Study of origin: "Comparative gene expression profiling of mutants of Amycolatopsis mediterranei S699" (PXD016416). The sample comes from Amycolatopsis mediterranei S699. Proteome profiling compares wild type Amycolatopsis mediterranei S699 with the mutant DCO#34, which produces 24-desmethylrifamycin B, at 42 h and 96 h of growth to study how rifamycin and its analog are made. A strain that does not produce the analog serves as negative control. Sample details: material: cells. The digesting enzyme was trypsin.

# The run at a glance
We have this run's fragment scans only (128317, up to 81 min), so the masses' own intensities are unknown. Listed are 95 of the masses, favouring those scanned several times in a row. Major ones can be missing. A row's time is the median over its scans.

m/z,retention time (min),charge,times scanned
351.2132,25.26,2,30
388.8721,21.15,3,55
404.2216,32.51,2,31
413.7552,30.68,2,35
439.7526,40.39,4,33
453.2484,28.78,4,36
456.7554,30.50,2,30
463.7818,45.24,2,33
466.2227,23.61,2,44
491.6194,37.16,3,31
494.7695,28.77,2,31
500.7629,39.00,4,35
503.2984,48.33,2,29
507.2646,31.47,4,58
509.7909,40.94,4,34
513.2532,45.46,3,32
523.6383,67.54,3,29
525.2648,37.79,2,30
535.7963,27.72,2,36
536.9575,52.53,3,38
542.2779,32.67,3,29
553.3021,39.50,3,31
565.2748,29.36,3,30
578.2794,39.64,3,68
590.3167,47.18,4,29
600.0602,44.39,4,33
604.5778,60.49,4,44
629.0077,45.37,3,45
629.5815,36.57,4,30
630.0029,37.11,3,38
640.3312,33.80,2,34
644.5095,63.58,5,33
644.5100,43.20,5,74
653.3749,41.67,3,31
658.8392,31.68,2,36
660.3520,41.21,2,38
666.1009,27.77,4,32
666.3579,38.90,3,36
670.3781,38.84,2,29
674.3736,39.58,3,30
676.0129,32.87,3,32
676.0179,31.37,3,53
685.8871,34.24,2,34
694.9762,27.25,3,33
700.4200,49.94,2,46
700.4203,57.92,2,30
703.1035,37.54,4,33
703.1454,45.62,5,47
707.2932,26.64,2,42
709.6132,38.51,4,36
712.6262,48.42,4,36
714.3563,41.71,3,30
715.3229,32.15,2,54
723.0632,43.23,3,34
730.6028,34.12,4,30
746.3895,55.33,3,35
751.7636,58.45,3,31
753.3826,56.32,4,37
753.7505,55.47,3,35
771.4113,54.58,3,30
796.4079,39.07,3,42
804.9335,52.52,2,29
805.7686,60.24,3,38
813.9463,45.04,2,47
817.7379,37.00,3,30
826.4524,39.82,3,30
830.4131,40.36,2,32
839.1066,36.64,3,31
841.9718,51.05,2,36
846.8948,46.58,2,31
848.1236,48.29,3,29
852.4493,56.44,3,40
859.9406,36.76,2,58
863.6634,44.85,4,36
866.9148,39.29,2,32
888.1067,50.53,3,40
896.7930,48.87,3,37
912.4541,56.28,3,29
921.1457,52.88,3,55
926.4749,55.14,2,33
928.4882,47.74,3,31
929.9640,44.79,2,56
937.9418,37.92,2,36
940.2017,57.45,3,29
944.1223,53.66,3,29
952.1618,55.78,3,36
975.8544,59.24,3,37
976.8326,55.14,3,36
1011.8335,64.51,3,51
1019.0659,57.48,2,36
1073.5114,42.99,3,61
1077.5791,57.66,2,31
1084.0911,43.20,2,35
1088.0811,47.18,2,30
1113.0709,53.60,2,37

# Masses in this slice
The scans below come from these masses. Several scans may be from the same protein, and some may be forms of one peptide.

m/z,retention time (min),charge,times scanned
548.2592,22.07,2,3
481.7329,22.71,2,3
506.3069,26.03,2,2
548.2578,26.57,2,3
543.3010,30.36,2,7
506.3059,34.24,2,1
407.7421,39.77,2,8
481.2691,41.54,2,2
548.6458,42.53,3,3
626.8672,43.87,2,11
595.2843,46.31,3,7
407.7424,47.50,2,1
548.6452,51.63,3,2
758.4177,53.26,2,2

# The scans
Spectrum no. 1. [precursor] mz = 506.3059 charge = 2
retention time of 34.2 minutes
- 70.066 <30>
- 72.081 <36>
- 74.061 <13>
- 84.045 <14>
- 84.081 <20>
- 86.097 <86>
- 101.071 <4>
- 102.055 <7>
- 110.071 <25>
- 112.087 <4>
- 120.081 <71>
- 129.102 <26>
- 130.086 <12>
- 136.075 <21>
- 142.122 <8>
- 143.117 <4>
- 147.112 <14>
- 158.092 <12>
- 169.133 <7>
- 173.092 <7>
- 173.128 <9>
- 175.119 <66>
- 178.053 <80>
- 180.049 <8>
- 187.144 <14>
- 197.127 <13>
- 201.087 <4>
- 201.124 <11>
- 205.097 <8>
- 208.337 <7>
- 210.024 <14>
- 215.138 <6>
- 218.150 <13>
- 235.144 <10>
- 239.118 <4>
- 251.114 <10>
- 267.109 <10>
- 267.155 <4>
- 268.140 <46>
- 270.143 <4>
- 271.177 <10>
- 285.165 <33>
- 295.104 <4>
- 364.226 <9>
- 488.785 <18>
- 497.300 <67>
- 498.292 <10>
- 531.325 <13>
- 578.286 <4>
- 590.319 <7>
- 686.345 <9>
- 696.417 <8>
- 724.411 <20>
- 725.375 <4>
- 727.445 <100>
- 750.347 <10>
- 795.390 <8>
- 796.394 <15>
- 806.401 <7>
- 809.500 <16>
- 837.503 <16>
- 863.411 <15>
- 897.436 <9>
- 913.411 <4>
Fragment matches:
ion	m/z
immonium P	70.066
immonium V	72.081
immonium T	74.061
immonium Q-NH3	84.045
immonium L/I	86.097
a1	101.071
immonium R-NH3	112.087
y1-NH3	158.092
PV-CO internal	169.133
TA internal	173.092
VT-CO internal	173.128
y1	175.119
PV internal	197.127
VT internal	201.124
b2-H2O	267.155
b2-NH3	268.140
y2-NH3	271.177
b2	285.165
y7(2+)	364.226
p-H2O(2+)	497.300
y5	531.325
a7	696.417
b7	724.411
y7	727.445
Hits:
- QRPVTAALR (prob. 0.99)
From: Dihydroxy-acid dehydratase (ilvD, A0A9R0U763)

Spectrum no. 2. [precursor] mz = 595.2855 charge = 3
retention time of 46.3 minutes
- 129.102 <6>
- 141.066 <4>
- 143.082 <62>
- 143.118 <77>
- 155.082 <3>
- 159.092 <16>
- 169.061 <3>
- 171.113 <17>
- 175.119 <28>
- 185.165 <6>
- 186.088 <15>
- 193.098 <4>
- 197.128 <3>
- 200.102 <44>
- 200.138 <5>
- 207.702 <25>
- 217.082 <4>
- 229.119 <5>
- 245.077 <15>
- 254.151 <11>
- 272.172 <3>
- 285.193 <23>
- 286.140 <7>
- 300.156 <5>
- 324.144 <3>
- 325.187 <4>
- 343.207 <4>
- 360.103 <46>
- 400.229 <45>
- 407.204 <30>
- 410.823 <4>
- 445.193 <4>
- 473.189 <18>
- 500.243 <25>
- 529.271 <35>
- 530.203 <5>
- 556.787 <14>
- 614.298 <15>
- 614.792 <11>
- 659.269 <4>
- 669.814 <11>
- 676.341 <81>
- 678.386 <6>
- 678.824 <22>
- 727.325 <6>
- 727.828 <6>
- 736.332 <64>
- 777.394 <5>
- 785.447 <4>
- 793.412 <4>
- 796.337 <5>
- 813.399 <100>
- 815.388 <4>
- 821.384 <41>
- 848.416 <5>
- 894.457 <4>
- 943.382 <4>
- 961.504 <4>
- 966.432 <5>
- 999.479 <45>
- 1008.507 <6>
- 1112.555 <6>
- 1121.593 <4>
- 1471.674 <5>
Fragment matches:
ion	m/z
b2	143.082
GI-CO internal	143.118
GP internal	155.082
immonium W	159.092
GI internal	171.113
y1	175.119
b3	200.102
DE-CO internal	217.082
ID internal	229.119
DE internal	245.077
GID internal	286.140
WH internal	324.144
y3	343.207
DED internal	360.103
y4	400.229
y7(2+)	407.204
IDED internal	473.189
y8(2+)	500.243
y5	529.271
y9(2+)	556.787
y10(2+)	614.298
y11-H2O(2+)	669.814
y6	676.341
y11(2+)	678.824
y12-H2O(2+)	727.325
y12-NH3(2+)	727.828
y12(2+)	736.332
y7	813.399
y14(2+)	821.384
y8	999.479
y9	1112.555
y12	1471.674
Hits:
- AAGIDEDLWHFEGPAR (prob. 0.99)
From: Dihydroxy-acid dehydratase (ilvD, A0A9R0U763)

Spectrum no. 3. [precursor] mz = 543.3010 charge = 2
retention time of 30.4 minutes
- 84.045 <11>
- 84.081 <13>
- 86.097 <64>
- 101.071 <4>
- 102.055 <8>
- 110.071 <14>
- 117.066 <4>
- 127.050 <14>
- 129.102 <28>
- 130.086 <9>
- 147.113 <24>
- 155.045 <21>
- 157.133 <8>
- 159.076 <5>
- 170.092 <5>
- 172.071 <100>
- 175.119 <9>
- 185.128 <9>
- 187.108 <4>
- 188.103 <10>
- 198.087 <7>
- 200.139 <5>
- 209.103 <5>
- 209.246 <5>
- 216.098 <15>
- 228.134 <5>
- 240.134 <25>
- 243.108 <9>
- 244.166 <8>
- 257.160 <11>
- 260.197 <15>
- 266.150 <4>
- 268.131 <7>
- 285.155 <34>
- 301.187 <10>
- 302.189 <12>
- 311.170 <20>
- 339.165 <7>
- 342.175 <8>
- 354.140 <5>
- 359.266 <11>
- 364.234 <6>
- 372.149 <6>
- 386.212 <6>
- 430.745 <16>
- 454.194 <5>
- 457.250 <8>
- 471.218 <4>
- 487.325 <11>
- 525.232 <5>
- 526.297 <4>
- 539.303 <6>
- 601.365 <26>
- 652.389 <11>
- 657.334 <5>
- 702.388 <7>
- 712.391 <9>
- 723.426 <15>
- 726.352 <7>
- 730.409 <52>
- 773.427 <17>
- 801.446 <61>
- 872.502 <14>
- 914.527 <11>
Fragment matches:
ion	m/z
immonium E-H2O	84.045
immonium K-NH3	84.081
immonium L/I	86.097
immonium E	102.055
y1-H2O	129.102
y1-NH3	130.086
y1	147.113
b2-NH3	155.045
LA-CO internal	157.133
b2	172.071
LA internal	185.128
NL-CO internal	200.139
NL internal	228.134
NGA internal	243.108
y5(2+)	244.166
a3	257.160
y2	260.197
b3-NH3	268.131
b3	285.155
y6(2+)	301.187
b4-NH3	339.165
NGAV internal	342.175
y3	359.266
AENG internal	372.149
y5	487.325
y6	601.365
y7-H2O	712.391
y7	730.409
y8	801.446
y9	914.527
Hits:
- GNLAENGAVIK (prob. 0.99)
From: Dihydroxy-acid dehydratase (ilvD, A0A9R0U763)

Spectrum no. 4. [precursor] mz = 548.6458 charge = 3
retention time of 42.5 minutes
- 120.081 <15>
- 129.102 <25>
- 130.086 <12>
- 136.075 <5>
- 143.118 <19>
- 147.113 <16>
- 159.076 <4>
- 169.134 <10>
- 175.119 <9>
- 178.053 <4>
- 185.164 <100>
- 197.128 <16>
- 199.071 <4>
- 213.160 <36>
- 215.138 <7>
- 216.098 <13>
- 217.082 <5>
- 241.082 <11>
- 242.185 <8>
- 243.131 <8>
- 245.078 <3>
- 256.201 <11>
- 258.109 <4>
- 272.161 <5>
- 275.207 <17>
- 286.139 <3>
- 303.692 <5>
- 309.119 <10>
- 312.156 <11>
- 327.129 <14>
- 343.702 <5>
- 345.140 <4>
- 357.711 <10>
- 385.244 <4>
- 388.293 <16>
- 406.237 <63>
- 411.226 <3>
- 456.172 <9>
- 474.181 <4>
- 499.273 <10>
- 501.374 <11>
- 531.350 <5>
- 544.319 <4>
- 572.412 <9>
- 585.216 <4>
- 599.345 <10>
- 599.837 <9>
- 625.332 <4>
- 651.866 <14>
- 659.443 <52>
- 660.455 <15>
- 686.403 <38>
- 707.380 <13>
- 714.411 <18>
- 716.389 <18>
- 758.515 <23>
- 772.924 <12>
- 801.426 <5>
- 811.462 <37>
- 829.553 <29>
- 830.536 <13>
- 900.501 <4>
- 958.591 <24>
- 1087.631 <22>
Fragment matches:
ion	m/z
y1-H2O	129.102
y1-NH3	130.086
y1	147.113
SA internal	159.076
a2	185.164
ES-H2O internal	199.071
b2	213.160
LE-CO internal	215.138
SQ internal	216.098
ES internal	217.082
LK internal	242.185
LE internal	243.131
QE internal	258.109
SAI internal	272.161
y2	275.207
ESQ-H2O internal	327.129
ESQ internal	345.140
SAIL internal	385.244
y3	388.293
b4-H2O	411.226
ESQE internal	474.181
y4	501.374
y10(2+)	544.319
y5	572.412
y11-H2O(2+)	599.345
y11-NH3(2+)	599.837
y12(2+)	651.866
y6	659.443
y13-H2O(2+)	707.380
y13(2+)	716.389
y7	758.515
y14(2+)	772.924
y8	829.553
y9	958.591
y10	1087.631
Hits:
- VLESQEEAVSAILKK (prob. 0.99)
From: Dihydroxy-acid dehydratase (ilvD, A0A9R0U763)

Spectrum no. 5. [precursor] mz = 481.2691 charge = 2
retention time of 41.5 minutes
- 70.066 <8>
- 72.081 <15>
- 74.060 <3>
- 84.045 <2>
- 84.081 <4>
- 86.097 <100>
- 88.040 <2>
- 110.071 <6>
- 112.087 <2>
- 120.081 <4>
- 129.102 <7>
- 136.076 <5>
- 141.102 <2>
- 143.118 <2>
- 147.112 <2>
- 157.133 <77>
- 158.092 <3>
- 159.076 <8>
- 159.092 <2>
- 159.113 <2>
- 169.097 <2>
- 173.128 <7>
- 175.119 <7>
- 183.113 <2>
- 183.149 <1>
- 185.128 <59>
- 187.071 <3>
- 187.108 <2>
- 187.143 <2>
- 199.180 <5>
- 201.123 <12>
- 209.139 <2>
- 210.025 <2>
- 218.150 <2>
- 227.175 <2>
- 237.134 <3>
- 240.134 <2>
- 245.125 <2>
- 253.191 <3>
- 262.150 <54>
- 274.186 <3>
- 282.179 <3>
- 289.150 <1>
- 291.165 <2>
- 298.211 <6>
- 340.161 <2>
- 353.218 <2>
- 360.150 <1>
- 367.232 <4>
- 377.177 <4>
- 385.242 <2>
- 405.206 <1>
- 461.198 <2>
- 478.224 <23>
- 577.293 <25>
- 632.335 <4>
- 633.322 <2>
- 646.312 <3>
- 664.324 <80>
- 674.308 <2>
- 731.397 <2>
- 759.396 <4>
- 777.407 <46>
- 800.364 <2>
Fragment matches: none
Hits: no reliable match

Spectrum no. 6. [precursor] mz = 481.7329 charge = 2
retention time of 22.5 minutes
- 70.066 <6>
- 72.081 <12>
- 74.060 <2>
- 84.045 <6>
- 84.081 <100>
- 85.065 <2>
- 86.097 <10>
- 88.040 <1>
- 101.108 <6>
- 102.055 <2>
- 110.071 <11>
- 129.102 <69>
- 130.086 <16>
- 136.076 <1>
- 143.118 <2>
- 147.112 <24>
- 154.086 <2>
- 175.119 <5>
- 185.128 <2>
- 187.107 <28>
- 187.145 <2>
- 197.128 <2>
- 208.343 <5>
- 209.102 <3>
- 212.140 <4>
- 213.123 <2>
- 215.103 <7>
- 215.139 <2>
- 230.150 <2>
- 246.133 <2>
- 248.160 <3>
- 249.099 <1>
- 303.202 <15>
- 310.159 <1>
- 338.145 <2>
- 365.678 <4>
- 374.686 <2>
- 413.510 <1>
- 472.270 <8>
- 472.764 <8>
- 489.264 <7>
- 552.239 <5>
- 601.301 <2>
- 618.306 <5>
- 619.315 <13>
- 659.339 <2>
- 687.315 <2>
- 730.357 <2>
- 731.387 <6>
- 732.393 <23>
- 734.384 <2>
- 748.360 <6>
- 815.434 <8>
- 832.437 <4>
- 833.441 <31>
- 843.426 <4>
Fragment matches:
ion	m/z
immonium V	72.081
immonium T	74.060
immonium E-H2O	84.045
immonium K-NH3	84.081
a1	88.040
immonium K	101.108
immonium E	102.055
immonium H	110.071
y1-H2O	129.102
y1-NH3	130.086
immonium Y	136.076
y1	147.112
a2	187.107
b2	215.103
y2-H2O	230.150
y2	248.160
y5(2+)	310.159
EHA internal	338.145
y6-H2O(2+)	365.678
y6(2+)	374.686
b5	552.239
y5-H2O	601.301
y5	619.315
y6-H2O	730.357
y6	748.360
Hits:
- DVEHAYTK (prob. 0.98)
From: Dihydroxy-acid dehydratase (ilvD, A0A9R0U763)
Probably mixed in: KTLEADGVK/2 at m/z 480.77, with y3 303.202, y5 489.264, y6 618.306, y7 731.387, y8 832.437

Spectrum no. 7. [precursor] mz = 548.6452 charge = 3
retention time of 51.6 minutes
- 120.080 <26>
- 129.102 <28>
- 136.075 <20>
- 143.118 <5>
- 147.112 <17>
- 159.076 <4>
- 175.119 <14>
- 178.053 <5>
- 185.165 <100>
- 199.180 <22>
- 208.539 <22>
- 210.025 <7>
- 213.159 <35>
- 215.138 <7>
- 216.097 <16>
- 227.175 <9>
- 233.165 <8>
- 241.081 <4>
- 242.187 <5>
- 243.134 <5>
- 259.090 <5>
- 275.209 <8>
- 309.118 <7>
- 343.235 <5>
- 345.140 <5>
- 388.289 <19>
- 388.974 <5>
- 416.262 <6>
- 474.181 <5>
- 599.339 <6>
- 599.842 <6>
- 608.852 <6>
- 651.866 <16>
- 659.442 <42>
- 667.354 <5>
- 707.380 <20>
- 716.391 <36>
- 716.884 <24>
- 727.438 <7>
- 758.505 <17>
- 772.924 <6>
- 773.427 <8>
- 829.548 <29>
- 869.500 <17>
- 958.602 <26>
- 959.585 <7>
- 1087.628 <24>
Same precursor as scan 4, but 9 min later. The peaks in common include that scan's y6, y7, y8, y9, y10, y12(2+), y13(2+) and y14(2+).
Fragment matches:
ion	m/z
y1-H2O	129.102
y1	147.112
SA internal	159.076
a2	185.165
IL-CO internal	199.180
b2	213.159
LE-CO internal	215.138
SQ internal	216.097
IL internal	227.175
EE-H2O internal	241.081
LK internal	242.187
LE internal	243.134
EE internal	259.090
y2	275.209
ESQ internal	345.140
y3	388.289
ESQE internal	474.181
y11-H2O(2+)	599.339
y11-NH3(2+)	599.842
y12(2+)	651.866
y6	659.442
y13-H2O(2+)	707.380
y13(2+)	716.391
y7	758.505
y14(2+)	772.924
y14(2+) 13C	773.427
y8	829.548
y9	958.602
y10	1087.628
Hits:
- VLESQEEAVSAILKK (prob. 0.99)
From: Dihydroxy-acid dehydratase (ilvD, A0A9R0U763)

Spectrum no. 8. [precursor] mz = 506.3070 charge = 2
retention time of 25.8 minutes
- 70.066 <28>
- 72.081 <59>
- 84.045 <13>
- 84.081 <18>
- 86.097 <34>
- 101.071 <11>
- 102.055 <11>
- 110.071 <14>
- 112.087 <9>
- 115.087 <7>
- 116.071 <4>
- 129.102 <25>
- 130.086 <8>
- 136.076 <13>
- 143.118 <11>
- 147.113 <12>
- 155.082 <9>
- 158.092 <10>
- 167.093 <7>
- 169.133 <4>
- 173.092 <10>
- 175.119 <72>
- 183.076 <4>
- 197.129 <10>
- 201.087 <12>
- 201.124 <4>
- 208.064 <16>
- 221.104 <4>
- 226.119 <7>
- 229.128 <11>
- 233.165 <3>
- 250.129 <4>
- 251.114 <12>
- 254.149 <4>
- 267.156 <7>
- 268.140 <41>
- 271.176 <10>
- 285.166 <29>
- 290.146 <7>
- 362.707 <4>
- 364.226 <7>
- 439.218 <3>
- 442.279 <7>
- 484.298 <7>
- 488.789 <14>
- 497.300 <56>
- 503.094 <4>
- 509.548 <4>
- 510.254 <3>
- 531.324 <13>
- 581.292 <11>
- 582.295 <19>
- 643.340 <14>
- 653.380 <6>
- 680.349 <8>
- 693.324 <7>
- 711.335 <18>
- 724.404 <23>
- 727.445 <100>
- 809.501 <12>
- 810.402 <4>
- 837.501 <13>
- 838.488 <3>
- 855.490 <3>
Same precursor as scan 1, but 8 min earlier. Recurring here: that scan's b2, b7, y1, y5, y7 and y7(2+).
Fragment matches:
ion	m/z
immonium P	70.066
immonium V	72.081
immonium Q-NH3	84.045
immonium L/I	86.097
a1	101.071
immonium R-NH3	112.087
TA-H2O internal	155.082
y1-NH3	158.092
PV-CO internal	169.133
TA internal	173.092
y1	175.119
PV internal	197.129
VT internal	201.124
b2-H2O	267.156
b2-NH3	268.140
y2-NH3	271.176
b2	285.166
b7(2+)	362.707
y7(2+)	364.226
y8(2+)	442.279
p-H2O(2+)	497.300
y5	531.324
b6	653.380
b7	724.404
y7	727.445
a8	809.501
b8	837.501
Hits:
- QRPVTAALR (prob. 0.99)
From: Dihydroxy-acid dehydratase (ilvD, A0A9R0U763)

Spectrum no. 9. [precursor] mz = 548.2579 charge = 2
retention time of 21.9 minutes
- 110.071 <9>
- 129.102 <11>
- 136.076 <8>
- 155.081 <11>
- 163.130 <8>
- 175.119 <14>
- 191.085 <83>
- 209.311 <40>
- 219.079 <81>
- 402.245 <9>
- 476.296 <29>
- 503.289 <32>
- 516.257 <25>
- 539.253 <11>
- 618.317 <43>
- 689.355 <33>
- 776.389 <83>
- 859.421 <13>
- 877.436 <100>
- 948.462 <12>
Fragment matches:
ion	m/z
b2-CH4SO	155.081
y1	175.119
a2	191.085
b2	219.079
y4	402.245
y5	503.289
p-CH4SO(2+)	516.257
p-H2O(2+)	539.253
y6	618.317
y7	689.355
y8	776.389
y9-H2O	859.421
y9	877.436
y10	948.462
Hits:
- M[Oxidation]ATSADTGAVR (prob. 0.99)
From: Dihydroxy-acid dehydratase (ilvD, A0A9R0U763)

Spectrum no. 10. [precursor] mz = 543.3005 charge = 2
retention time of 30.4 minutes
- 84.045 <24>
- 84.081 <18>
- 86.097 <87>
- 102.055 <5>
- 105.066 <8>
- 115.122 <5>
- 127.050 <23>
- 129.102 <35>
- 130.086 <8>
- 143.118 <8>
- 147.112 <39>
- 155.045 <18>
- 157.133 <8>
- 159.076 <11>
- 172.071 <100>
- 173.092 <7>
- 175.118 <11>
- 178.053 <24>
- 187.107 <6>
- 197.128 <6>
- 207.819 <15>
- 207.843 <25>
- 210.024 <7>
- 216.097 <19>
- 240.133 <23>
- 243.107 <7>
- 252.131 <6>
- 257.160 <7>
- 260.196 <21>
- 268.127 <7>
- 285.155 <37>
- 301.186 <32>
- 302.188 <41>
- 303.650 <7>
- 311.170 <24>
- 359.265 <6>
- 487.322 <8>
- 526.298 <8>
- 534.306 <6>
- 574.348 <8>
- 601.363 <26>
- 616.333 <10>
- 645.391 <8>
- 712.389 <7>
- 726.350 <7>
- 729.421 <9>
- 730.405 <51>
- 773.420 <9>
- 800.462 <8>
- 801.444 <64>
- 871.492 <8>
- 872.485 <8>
The same precursor as scan 3 and at about the same time. Recurring here: that scan's y1, y2, y3, y5, y6, y6(2+), y7 and y8.
Fragment matches:
ion	m/z
immonium E-H2O	84.045
immonium K-NH3	84.081
immonium L/I	86.097
immonium E	102.055
y1-H2O	129.102
y1-NH3	130.086
y1	147.112
b2-NH3	155.045
b2	172.071
NGA internal	243.107
a3	257.160
y2	260.196
b3-NH3	268.127
b3	285.155
y6(2+)	301.186
y3	359.265
y5	487.322
y6	601.363
y7	730.405
y8	801.444
Hits:
- GNLAENGAVIK (prob. 0.99)
From: Dihydroxy-acid dehydratase (ilvD, A0A9R0U763)

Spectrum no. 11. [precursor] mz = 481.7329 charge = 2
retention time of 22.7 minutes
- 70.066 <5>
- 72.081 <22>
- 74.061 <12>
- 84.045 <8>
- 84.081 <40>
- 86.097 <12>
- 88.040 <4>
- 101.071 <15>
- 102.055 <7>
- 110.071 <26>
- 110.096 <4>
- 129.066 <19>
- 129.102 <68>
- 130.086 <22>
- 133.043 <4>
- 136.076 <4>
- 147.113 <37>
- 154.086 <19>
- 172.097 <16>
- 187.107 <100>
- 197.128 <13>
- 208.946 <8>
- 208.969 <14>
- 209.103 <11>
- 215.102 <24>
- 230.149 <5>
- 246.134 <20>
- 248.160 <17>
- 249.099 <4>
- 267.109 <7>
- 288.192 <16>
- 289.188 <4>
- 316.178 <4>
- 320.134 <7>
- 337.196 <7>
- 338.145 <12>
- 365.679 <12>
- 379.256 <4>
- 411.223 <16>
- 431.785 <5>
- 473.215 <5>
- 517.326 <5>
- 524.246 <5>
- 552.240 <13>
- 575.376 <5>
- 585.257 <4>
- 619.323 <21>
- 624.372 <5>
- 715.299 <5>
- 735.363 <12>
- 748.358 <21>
Same precursor as scan 6 and at about the same time. The peaks in common include that scan's b2, b5, y1, y2, y5 and y6.
Fragment matches:
ion	m/z
immonium V	72.081
immonium T	74.061
immonium E-H2O	84.045
immonium K-NH3	84.081
a1	88.040
immonium E	102.055
immonium H	110.071
y1-H2O	129.102
y1-NH3	130.086
immonium Y	136.076
y1	147.113
a2	187.107
HA internal	209.103
b2	215.102
y2-H2O	230.149
y2	248.160
EH-H2O internal	249.099
EH internal	267.109
EHA-H2O internal	320.134
EHA internal	338.145
y6-H2O(2+)	365.679
y3	411.223
p-NH3(2+)	473.215
a5	524.246
b5	552.240
y5	619.323
b6	715.299
y6	748.358
Hits:
- DVEHAYTK (prob. 0.99)
From: Dihydroxy-acid dehydratase (ilvD, A0A9R0U763)

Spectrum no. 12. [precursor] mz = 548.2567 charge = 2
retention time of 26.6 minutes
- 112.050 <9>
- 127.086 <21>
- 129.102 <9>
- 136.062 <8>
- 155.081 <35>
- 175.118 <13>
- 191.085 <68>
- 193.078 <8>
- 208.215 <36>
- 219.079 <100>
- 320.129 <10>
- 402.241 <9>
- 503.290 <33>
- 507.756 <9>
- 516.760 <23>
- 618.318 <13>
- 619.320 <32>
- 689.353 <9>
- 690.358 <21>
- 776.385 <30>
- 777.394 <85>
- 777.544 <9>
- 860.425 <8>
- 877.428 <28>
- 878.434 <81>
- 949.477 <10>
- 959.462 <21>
The same precursor as scan 9, but 5 min later. Shared peaks include that scan's b2, y1, y4, y5, y6, y7, y8 and y9.
Fragment matches:
ion	m/z
b2-CH4SO	155.081
y1	175.118
a2	191.085
b2	219.079
b3	320.129
y4	402.241
y5	503.290
y6	618.318
y7	689.353
y8	776.385
y9	877.428
Hits:
- M[Oxidation]ATSADTGAVR (prob. 0.99)
From: Dihydroxy-acid dehydratase (ilvD, A0A9R0U763)

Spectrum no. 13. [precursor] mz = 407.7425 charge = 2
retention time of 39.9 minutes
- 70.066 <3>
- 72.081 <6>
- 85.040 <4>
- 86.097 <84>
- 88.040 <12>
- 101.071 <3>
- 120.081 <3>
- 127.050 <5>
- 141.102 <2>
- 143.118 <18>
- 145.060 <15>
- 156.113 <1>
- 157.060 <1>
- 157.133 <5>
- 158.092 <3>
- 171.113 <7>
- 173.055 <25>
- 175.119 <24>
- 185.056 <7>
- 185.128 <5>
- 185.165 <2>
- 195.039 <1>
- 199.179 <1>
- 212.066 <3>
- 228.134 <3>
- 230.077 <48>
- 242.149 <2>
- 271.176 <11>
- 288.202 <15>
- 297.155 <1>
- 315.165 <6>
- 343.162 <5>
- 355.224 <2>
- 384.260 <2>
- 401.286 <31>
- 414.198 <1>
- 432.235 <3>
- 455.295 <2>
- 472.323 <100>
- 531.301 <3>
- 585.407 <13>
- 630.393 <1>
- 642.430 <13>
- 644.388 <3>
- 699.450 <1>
Fragment matches:
ion	m/z
immonium L/I	86.097
a1	88.040
GL-CO internal	143.118
a2	145.060
LA-CO internal	157.133
y1-NH3	158.092
GL internal	171.113
b2	173.055
y1	175.119
LA internal	185.128
b3-H2O	212.066
GGL internal	228.134
b3	230.077
GLA internal	242.149
y2-NH3	271.176
y2	288.202
a4	315.165
b4	343.162
y3-NH3	384.260
y3	401.286
b5	414.198
y4-NH3	455.295
y4	472.323
y5	585.407
y6	642.430
y7	699.450
Hits:
- DGGLAILR (prob. 0.99)
From: Dihydroxy-acid dehydratase (ilvD, A0A9R0U763)

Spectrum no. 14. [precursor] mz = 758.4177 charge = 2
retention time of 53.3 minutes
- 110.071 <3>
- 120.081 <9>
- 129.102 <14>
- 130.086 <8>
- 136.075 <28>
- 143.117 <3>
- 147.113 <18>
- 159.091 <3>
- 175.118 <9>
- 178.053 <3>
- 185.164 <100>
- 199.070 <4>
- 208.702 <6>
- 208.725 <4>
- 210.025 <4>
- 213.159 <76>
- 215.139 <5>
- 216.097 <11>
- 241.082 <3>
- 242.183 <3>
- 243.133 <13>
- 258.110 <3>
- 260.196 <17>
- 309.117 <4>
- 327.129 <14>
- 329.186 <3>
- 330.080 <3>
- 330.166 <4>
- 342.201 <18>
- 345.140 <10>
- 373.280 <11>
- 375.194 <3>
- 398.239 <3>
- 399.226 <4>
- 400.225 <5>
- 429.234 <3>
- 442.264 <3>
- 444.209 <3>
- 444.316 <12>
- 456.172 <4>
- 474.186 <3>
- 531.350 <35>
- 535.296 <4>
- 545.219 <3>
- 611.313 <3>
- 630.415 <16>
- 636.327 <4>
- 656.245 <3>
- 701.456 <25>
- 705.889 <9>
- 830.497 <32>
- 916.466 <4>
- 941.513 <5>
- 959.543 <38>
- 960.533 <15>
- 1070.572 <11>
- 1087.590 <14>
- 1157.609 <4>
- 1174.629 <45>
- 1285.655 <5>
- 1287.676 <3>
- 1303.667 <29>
Compared with scan 7, this peptide measures about 128.09 Da lighter. The peaks in common include scan 7's b2 and y1. Shifted by that mass: that scan's y3 to 260.196 (y2 here), y6 to 531.350 (y5 here), y7 to 630.415 (y6 here), y8 to 701.456 (y7 here), y9 to 830.497 (y8 here).
Fragment matches:
ion	m/z
y1-H2O	129.102
y1-NH3	130.086
y1	147.113
a2	185.164
b2	213.159
LE-CO internal	215.139
SQ internal	216.097
LE internal	243.133
QE internal	258.110
y2	260.196
ESQ-H2O internal	327.129
LES internal	330.166
b3	342.201
ESQ internal	345.140
y3	373.280
b4	429.234
y4	444.316
y5	531.350
y10-H2O(2+)	535.296
y6	630.415
y7	701.456
y8	830.497
y9	959.543
y10-NH3	1070.572
y10	1087.590
y11-NH3	1157.609
y11	1174.629
y12-H2O	1285.655
y12	1303.667
Hits:
- VLESQEEAVSAILK (prob. 0.99)
From: Dihydroxy-acid dehydratase (ilvD, A0A9R0U763)

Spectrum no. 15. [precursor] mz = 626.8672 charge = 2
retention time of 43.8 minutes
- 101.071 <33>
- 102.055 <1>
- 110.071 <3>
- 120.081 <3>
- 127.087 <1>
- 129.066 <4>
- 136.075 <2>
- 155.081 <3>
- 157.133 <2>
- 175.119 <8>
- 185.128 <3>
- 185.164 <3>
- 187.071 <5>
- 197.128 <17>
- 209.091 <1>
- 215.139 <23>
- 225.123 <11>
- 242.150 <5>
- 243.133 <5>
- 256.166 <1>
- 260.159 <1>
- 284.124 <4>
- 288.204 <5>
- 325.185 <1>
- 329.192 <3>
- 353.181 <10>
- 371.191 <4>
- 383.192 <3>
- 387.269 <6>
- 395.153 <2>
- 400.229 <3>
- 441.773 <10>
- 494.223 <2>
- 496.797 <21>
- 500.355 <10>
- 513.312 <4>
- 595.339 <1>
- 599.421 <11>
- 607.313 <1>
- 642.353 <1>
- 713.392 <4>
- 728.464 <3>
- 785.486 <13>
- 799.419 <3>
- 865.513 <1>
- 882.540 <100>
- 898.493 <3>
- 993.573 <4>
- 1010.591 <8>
Fragment matches:
ion	m/z
immonium Q	101.071
a1	102.055
PG-CO internal	127.087
PG internal	155.081
y1	175.119
GE internal	187.071
a2	215.139
b2-H2O	225.123
IQ internal	242.150
b2	243.133
PGE internal	284.124
y2	288.204
b3-H2O	353.181
b3	371.191
PGEV internal	383.192
y3	387.269
y8(2+)	441.773
y9-H2O(2+)	496.797
y4	500.355
PGEVLV internal	595.339
y5	599.421
y6	728.464
y7	785.486
y8-NH3	865.513
y8	882.540
y9-NH3	993.573
y9	1010.591
Hits:
- EIQPGEVLVIR (prob. 0.99)
From: Dihydroxy-acid dehydratase (ilvD, A0A9R0U763)

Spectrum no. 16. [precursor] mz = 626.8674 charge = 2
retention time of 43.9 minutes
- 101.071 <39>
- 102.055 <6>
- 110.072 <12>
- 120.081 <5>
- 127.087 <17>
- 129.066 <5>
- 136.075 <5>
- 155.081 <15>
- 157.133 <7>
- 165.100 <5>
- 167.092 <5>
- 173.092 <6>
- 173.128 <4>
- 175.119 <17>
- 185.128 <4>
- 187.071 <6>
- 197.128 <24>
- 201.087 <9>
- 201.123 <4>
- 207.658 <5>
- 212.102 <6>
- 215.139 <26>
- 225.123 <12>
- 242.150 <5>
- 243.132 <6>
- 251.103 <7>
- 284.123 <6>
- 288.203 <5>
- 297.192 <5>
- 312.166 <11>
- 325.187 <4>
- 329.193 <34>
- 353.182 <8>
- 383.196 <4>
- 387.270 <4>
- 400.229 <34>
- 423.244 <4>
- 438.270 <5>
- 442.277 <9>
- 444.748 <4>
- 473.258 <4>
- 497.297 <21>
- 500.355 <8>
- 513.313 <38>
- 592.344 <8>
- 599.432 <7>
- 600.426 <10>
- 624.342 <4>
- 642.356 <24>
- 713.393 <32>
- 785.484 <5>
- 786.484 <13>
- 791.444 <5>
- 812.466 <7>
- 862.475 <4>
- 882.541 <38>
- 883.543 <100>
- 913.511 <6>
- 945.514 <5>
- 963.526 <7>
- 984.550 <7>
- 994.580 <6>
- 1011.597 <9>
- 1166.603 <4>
Same precursor as scan 15 and at about the same time. Shared peaks include scan 15's b2, y1, y2, y3, y4, y7 and y8.
Fragment matches:
ion	m/z
immonium Q	101.071
a1	102.055
y1	175.119
a2	215.139
b2-H2O	225.123
b2	243.132
PGE internal	284.123
y2	288.203
b3-H2O	353.182
y3	387.270
y4	500.355
y7	785.484
y8	882.541
Hits:
- EIQPGEVLVIR (prob. 0.99)
From: Dihydroxy-acid dehydratase (ilvD, A0A9R0U763)

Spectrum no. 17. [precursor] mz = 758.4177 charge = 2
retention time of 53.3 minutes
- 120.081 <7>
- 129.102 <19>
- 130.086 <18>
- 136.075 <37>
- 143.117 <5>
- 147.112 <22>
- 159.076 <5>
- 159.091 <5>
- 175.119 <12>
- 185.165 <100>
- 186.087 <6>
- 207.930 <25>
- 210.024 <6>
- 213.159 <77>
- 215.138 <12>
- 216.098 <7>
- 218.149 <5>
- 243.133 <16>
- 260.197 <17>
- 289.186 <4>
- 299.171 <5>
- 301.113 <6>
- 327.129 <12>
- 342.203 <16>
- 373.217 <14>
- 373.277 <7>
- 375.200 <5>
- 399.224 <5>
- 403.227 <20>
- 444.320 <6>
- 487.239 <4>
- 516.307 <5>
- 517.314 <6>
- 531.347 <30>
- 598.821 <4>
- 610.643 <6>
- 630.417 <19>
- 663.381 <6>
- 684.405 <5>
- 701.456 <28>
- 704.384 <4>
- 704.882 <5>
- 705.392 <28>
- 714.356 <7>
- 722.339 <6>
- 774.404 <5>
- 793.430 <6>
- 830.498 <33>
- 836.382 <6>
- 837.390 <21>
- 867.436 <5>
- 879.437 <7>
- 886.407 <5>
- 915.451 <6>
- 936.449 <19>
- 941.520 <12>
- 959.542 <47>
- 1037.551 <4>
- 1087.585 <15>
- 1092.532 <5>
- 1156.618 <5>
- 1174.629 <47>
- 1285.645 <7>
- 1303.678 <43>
The same precursor as scan 14 and at about the same time. The peaks in common include that scan's y5, y6, y7, y8, y9, y10, y11 and y12.
Fragment matches:
ion	m/z
y1-H2O	129.102
y1-NH3	130.086
y1	147.112
SA internal	159.076
a2	185.165
b2	213.159
LE-CO internal	215.138
SQ internal	216.098
LE internal	243.133
y2	260.197
b3	342.203
y3	373.277
y4	444.320
y5	531.347
y6	630.417
y7	701.456
y8	830.498
b8	886.407
y9-H2O	941.520
y9	959.542
y10	1087.585
y11-H2O	1156.618
y11	1174.629
y12-H2O	1285.645
y12	1303.678
Hits:
- VLESQEEAVSAILK (prob. 0.99)
From: Dihydroxy-acid dehydratase (ilvD, A0A9R0U763)

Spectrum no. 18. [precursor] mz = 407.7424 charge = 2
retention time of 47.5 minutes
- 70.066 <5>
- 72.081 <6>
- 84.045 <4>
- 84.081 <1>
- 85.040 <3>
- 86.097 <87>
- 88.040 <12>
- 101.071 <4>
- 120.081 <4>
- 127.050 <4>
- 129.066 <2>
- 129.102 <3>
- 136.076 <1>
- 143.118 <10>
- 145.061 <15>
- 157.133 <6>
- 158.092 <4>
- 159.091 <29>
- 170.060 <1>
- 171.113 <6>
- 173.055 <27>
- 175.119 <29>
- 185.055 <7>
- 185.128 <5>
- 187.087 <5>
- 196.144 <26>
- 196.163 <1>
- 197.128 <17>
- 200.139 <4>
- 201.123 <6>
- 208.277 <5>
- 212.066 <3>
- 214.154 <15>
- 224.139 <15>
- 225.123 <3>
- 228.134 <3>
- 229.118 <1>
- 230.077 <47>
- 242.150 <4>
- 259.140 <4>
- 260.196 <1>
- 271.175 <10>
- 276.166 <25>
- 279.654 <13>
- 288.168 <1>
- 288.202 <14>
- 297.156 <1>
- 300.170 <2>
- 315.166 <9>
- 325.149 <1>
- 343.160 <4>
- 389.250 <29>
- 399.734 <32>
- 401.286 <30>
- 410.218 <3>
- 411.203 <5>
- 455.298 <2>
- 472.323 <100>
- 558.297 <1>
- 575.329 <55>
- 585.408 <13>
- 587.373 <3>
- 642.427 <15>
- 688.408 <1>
Same precursor as scan 13, but 8 min later. The peaks in common include scan 13's b3, b4, y1, y2, y3, y4, y5 and y6.
Fragment matches:
ion	m/z
immonium L/I	86.097
a1	88.040
GL-CO internal	143.118
a2	145.061
LA-CO internal	157.133
y1-NH3	158.092
GL internal	171.113
b2	173.055
y1	175.119
LA internal	185.128
b3-H2O	212.066
GGL internal	228.134
b3	230.077
GLA internal	242.150
y2-NH3	271.175
y2	288.202
a4	315.166
b4-H2O	325.149
b4	343.160
y3	401.286
y4-NH3	455.298
y4	472.323
y5	585.408
y6	642.427
Hits:
- DGGLAILR (prob. 0.99)
From: Dihydroxy-acid dehydratase (ilvD, A0A9R0U763)

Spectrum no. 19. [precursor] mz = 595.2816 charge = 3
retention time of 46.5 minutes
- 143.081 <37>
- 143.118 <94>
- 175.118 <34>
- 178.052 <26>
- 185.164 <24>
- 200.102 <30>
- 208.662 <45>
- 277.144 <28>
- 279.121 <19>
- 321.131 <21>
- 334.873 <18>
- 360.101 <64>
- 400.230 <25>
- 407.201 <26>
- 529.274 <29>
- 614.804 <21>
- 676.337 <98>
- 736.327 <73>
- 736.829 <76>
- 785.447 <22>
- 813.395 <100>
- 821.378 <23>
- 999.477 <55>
Same precursor as scan 2 and at about the same time. Shared peaks include scan 2's y4, y5, y6, y7, y7(2+), y8, y12(2+) and y14(2+).
Fragment matches:
ion	m/z
b2	143.081
y1	175.118
b3	200.102
DED internal	360.101
y4	400.230
y7(2+)	407.201
y5	529.274
y6	676.337
y12(2+)	736.327
y12(2+) 13C	736.829
y7	813.395
y14(2+)	821.378
y8	999.477
Hits:
- AAGIDEDLWHFEGPAR (prob. 0.90)
From: Dihydroxy-acid dehydratase (ilvD, A0A9R0U763)

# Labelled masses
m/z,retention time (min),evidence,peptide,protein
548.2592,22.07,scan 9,M[Oxidation]ATSADTGAVR,ilvD
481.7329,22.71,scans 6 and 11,DVEHAYTK,ilvD
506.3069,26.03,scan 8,QRPVTAALR,ilvD
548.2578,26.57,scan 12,M[Oxidation]ATSADTGAVR,ilvD
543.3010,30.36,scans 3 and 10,GNLAENGAVIK,ilvD
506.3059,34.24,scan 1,QRPVTAALR,ilvD
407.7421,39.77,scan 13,DGGLAILR,ilvD
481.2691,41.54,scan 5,unknown,-
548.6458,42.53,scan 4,VLESQEEAVSAILKK,ilvD
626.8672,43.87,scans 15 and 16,EIQPGEVLVIR,ilvD
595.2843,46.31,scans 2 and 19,AAGIDEDLWHFEGPAR,ilvD
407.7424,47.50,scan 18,DGGLAILR,ilvD
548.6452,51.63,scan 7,VLESQEEAVSAILKK,ilvD
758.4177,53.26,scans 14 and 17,VLESQEEAVSAILK,ilvD

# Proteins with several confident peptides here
- Scans 1, 2, 3, 4, 6, 7, 8, 9, 10, 11, 12, 13, 14, 15, 16, 17, 18 and 19: 9 peptides of Dihydroxy-acid dehydratase (ilvD, A0A9R0U763). These scans cover residues 413-481, 587-595 and 600-610 of its 614 residues.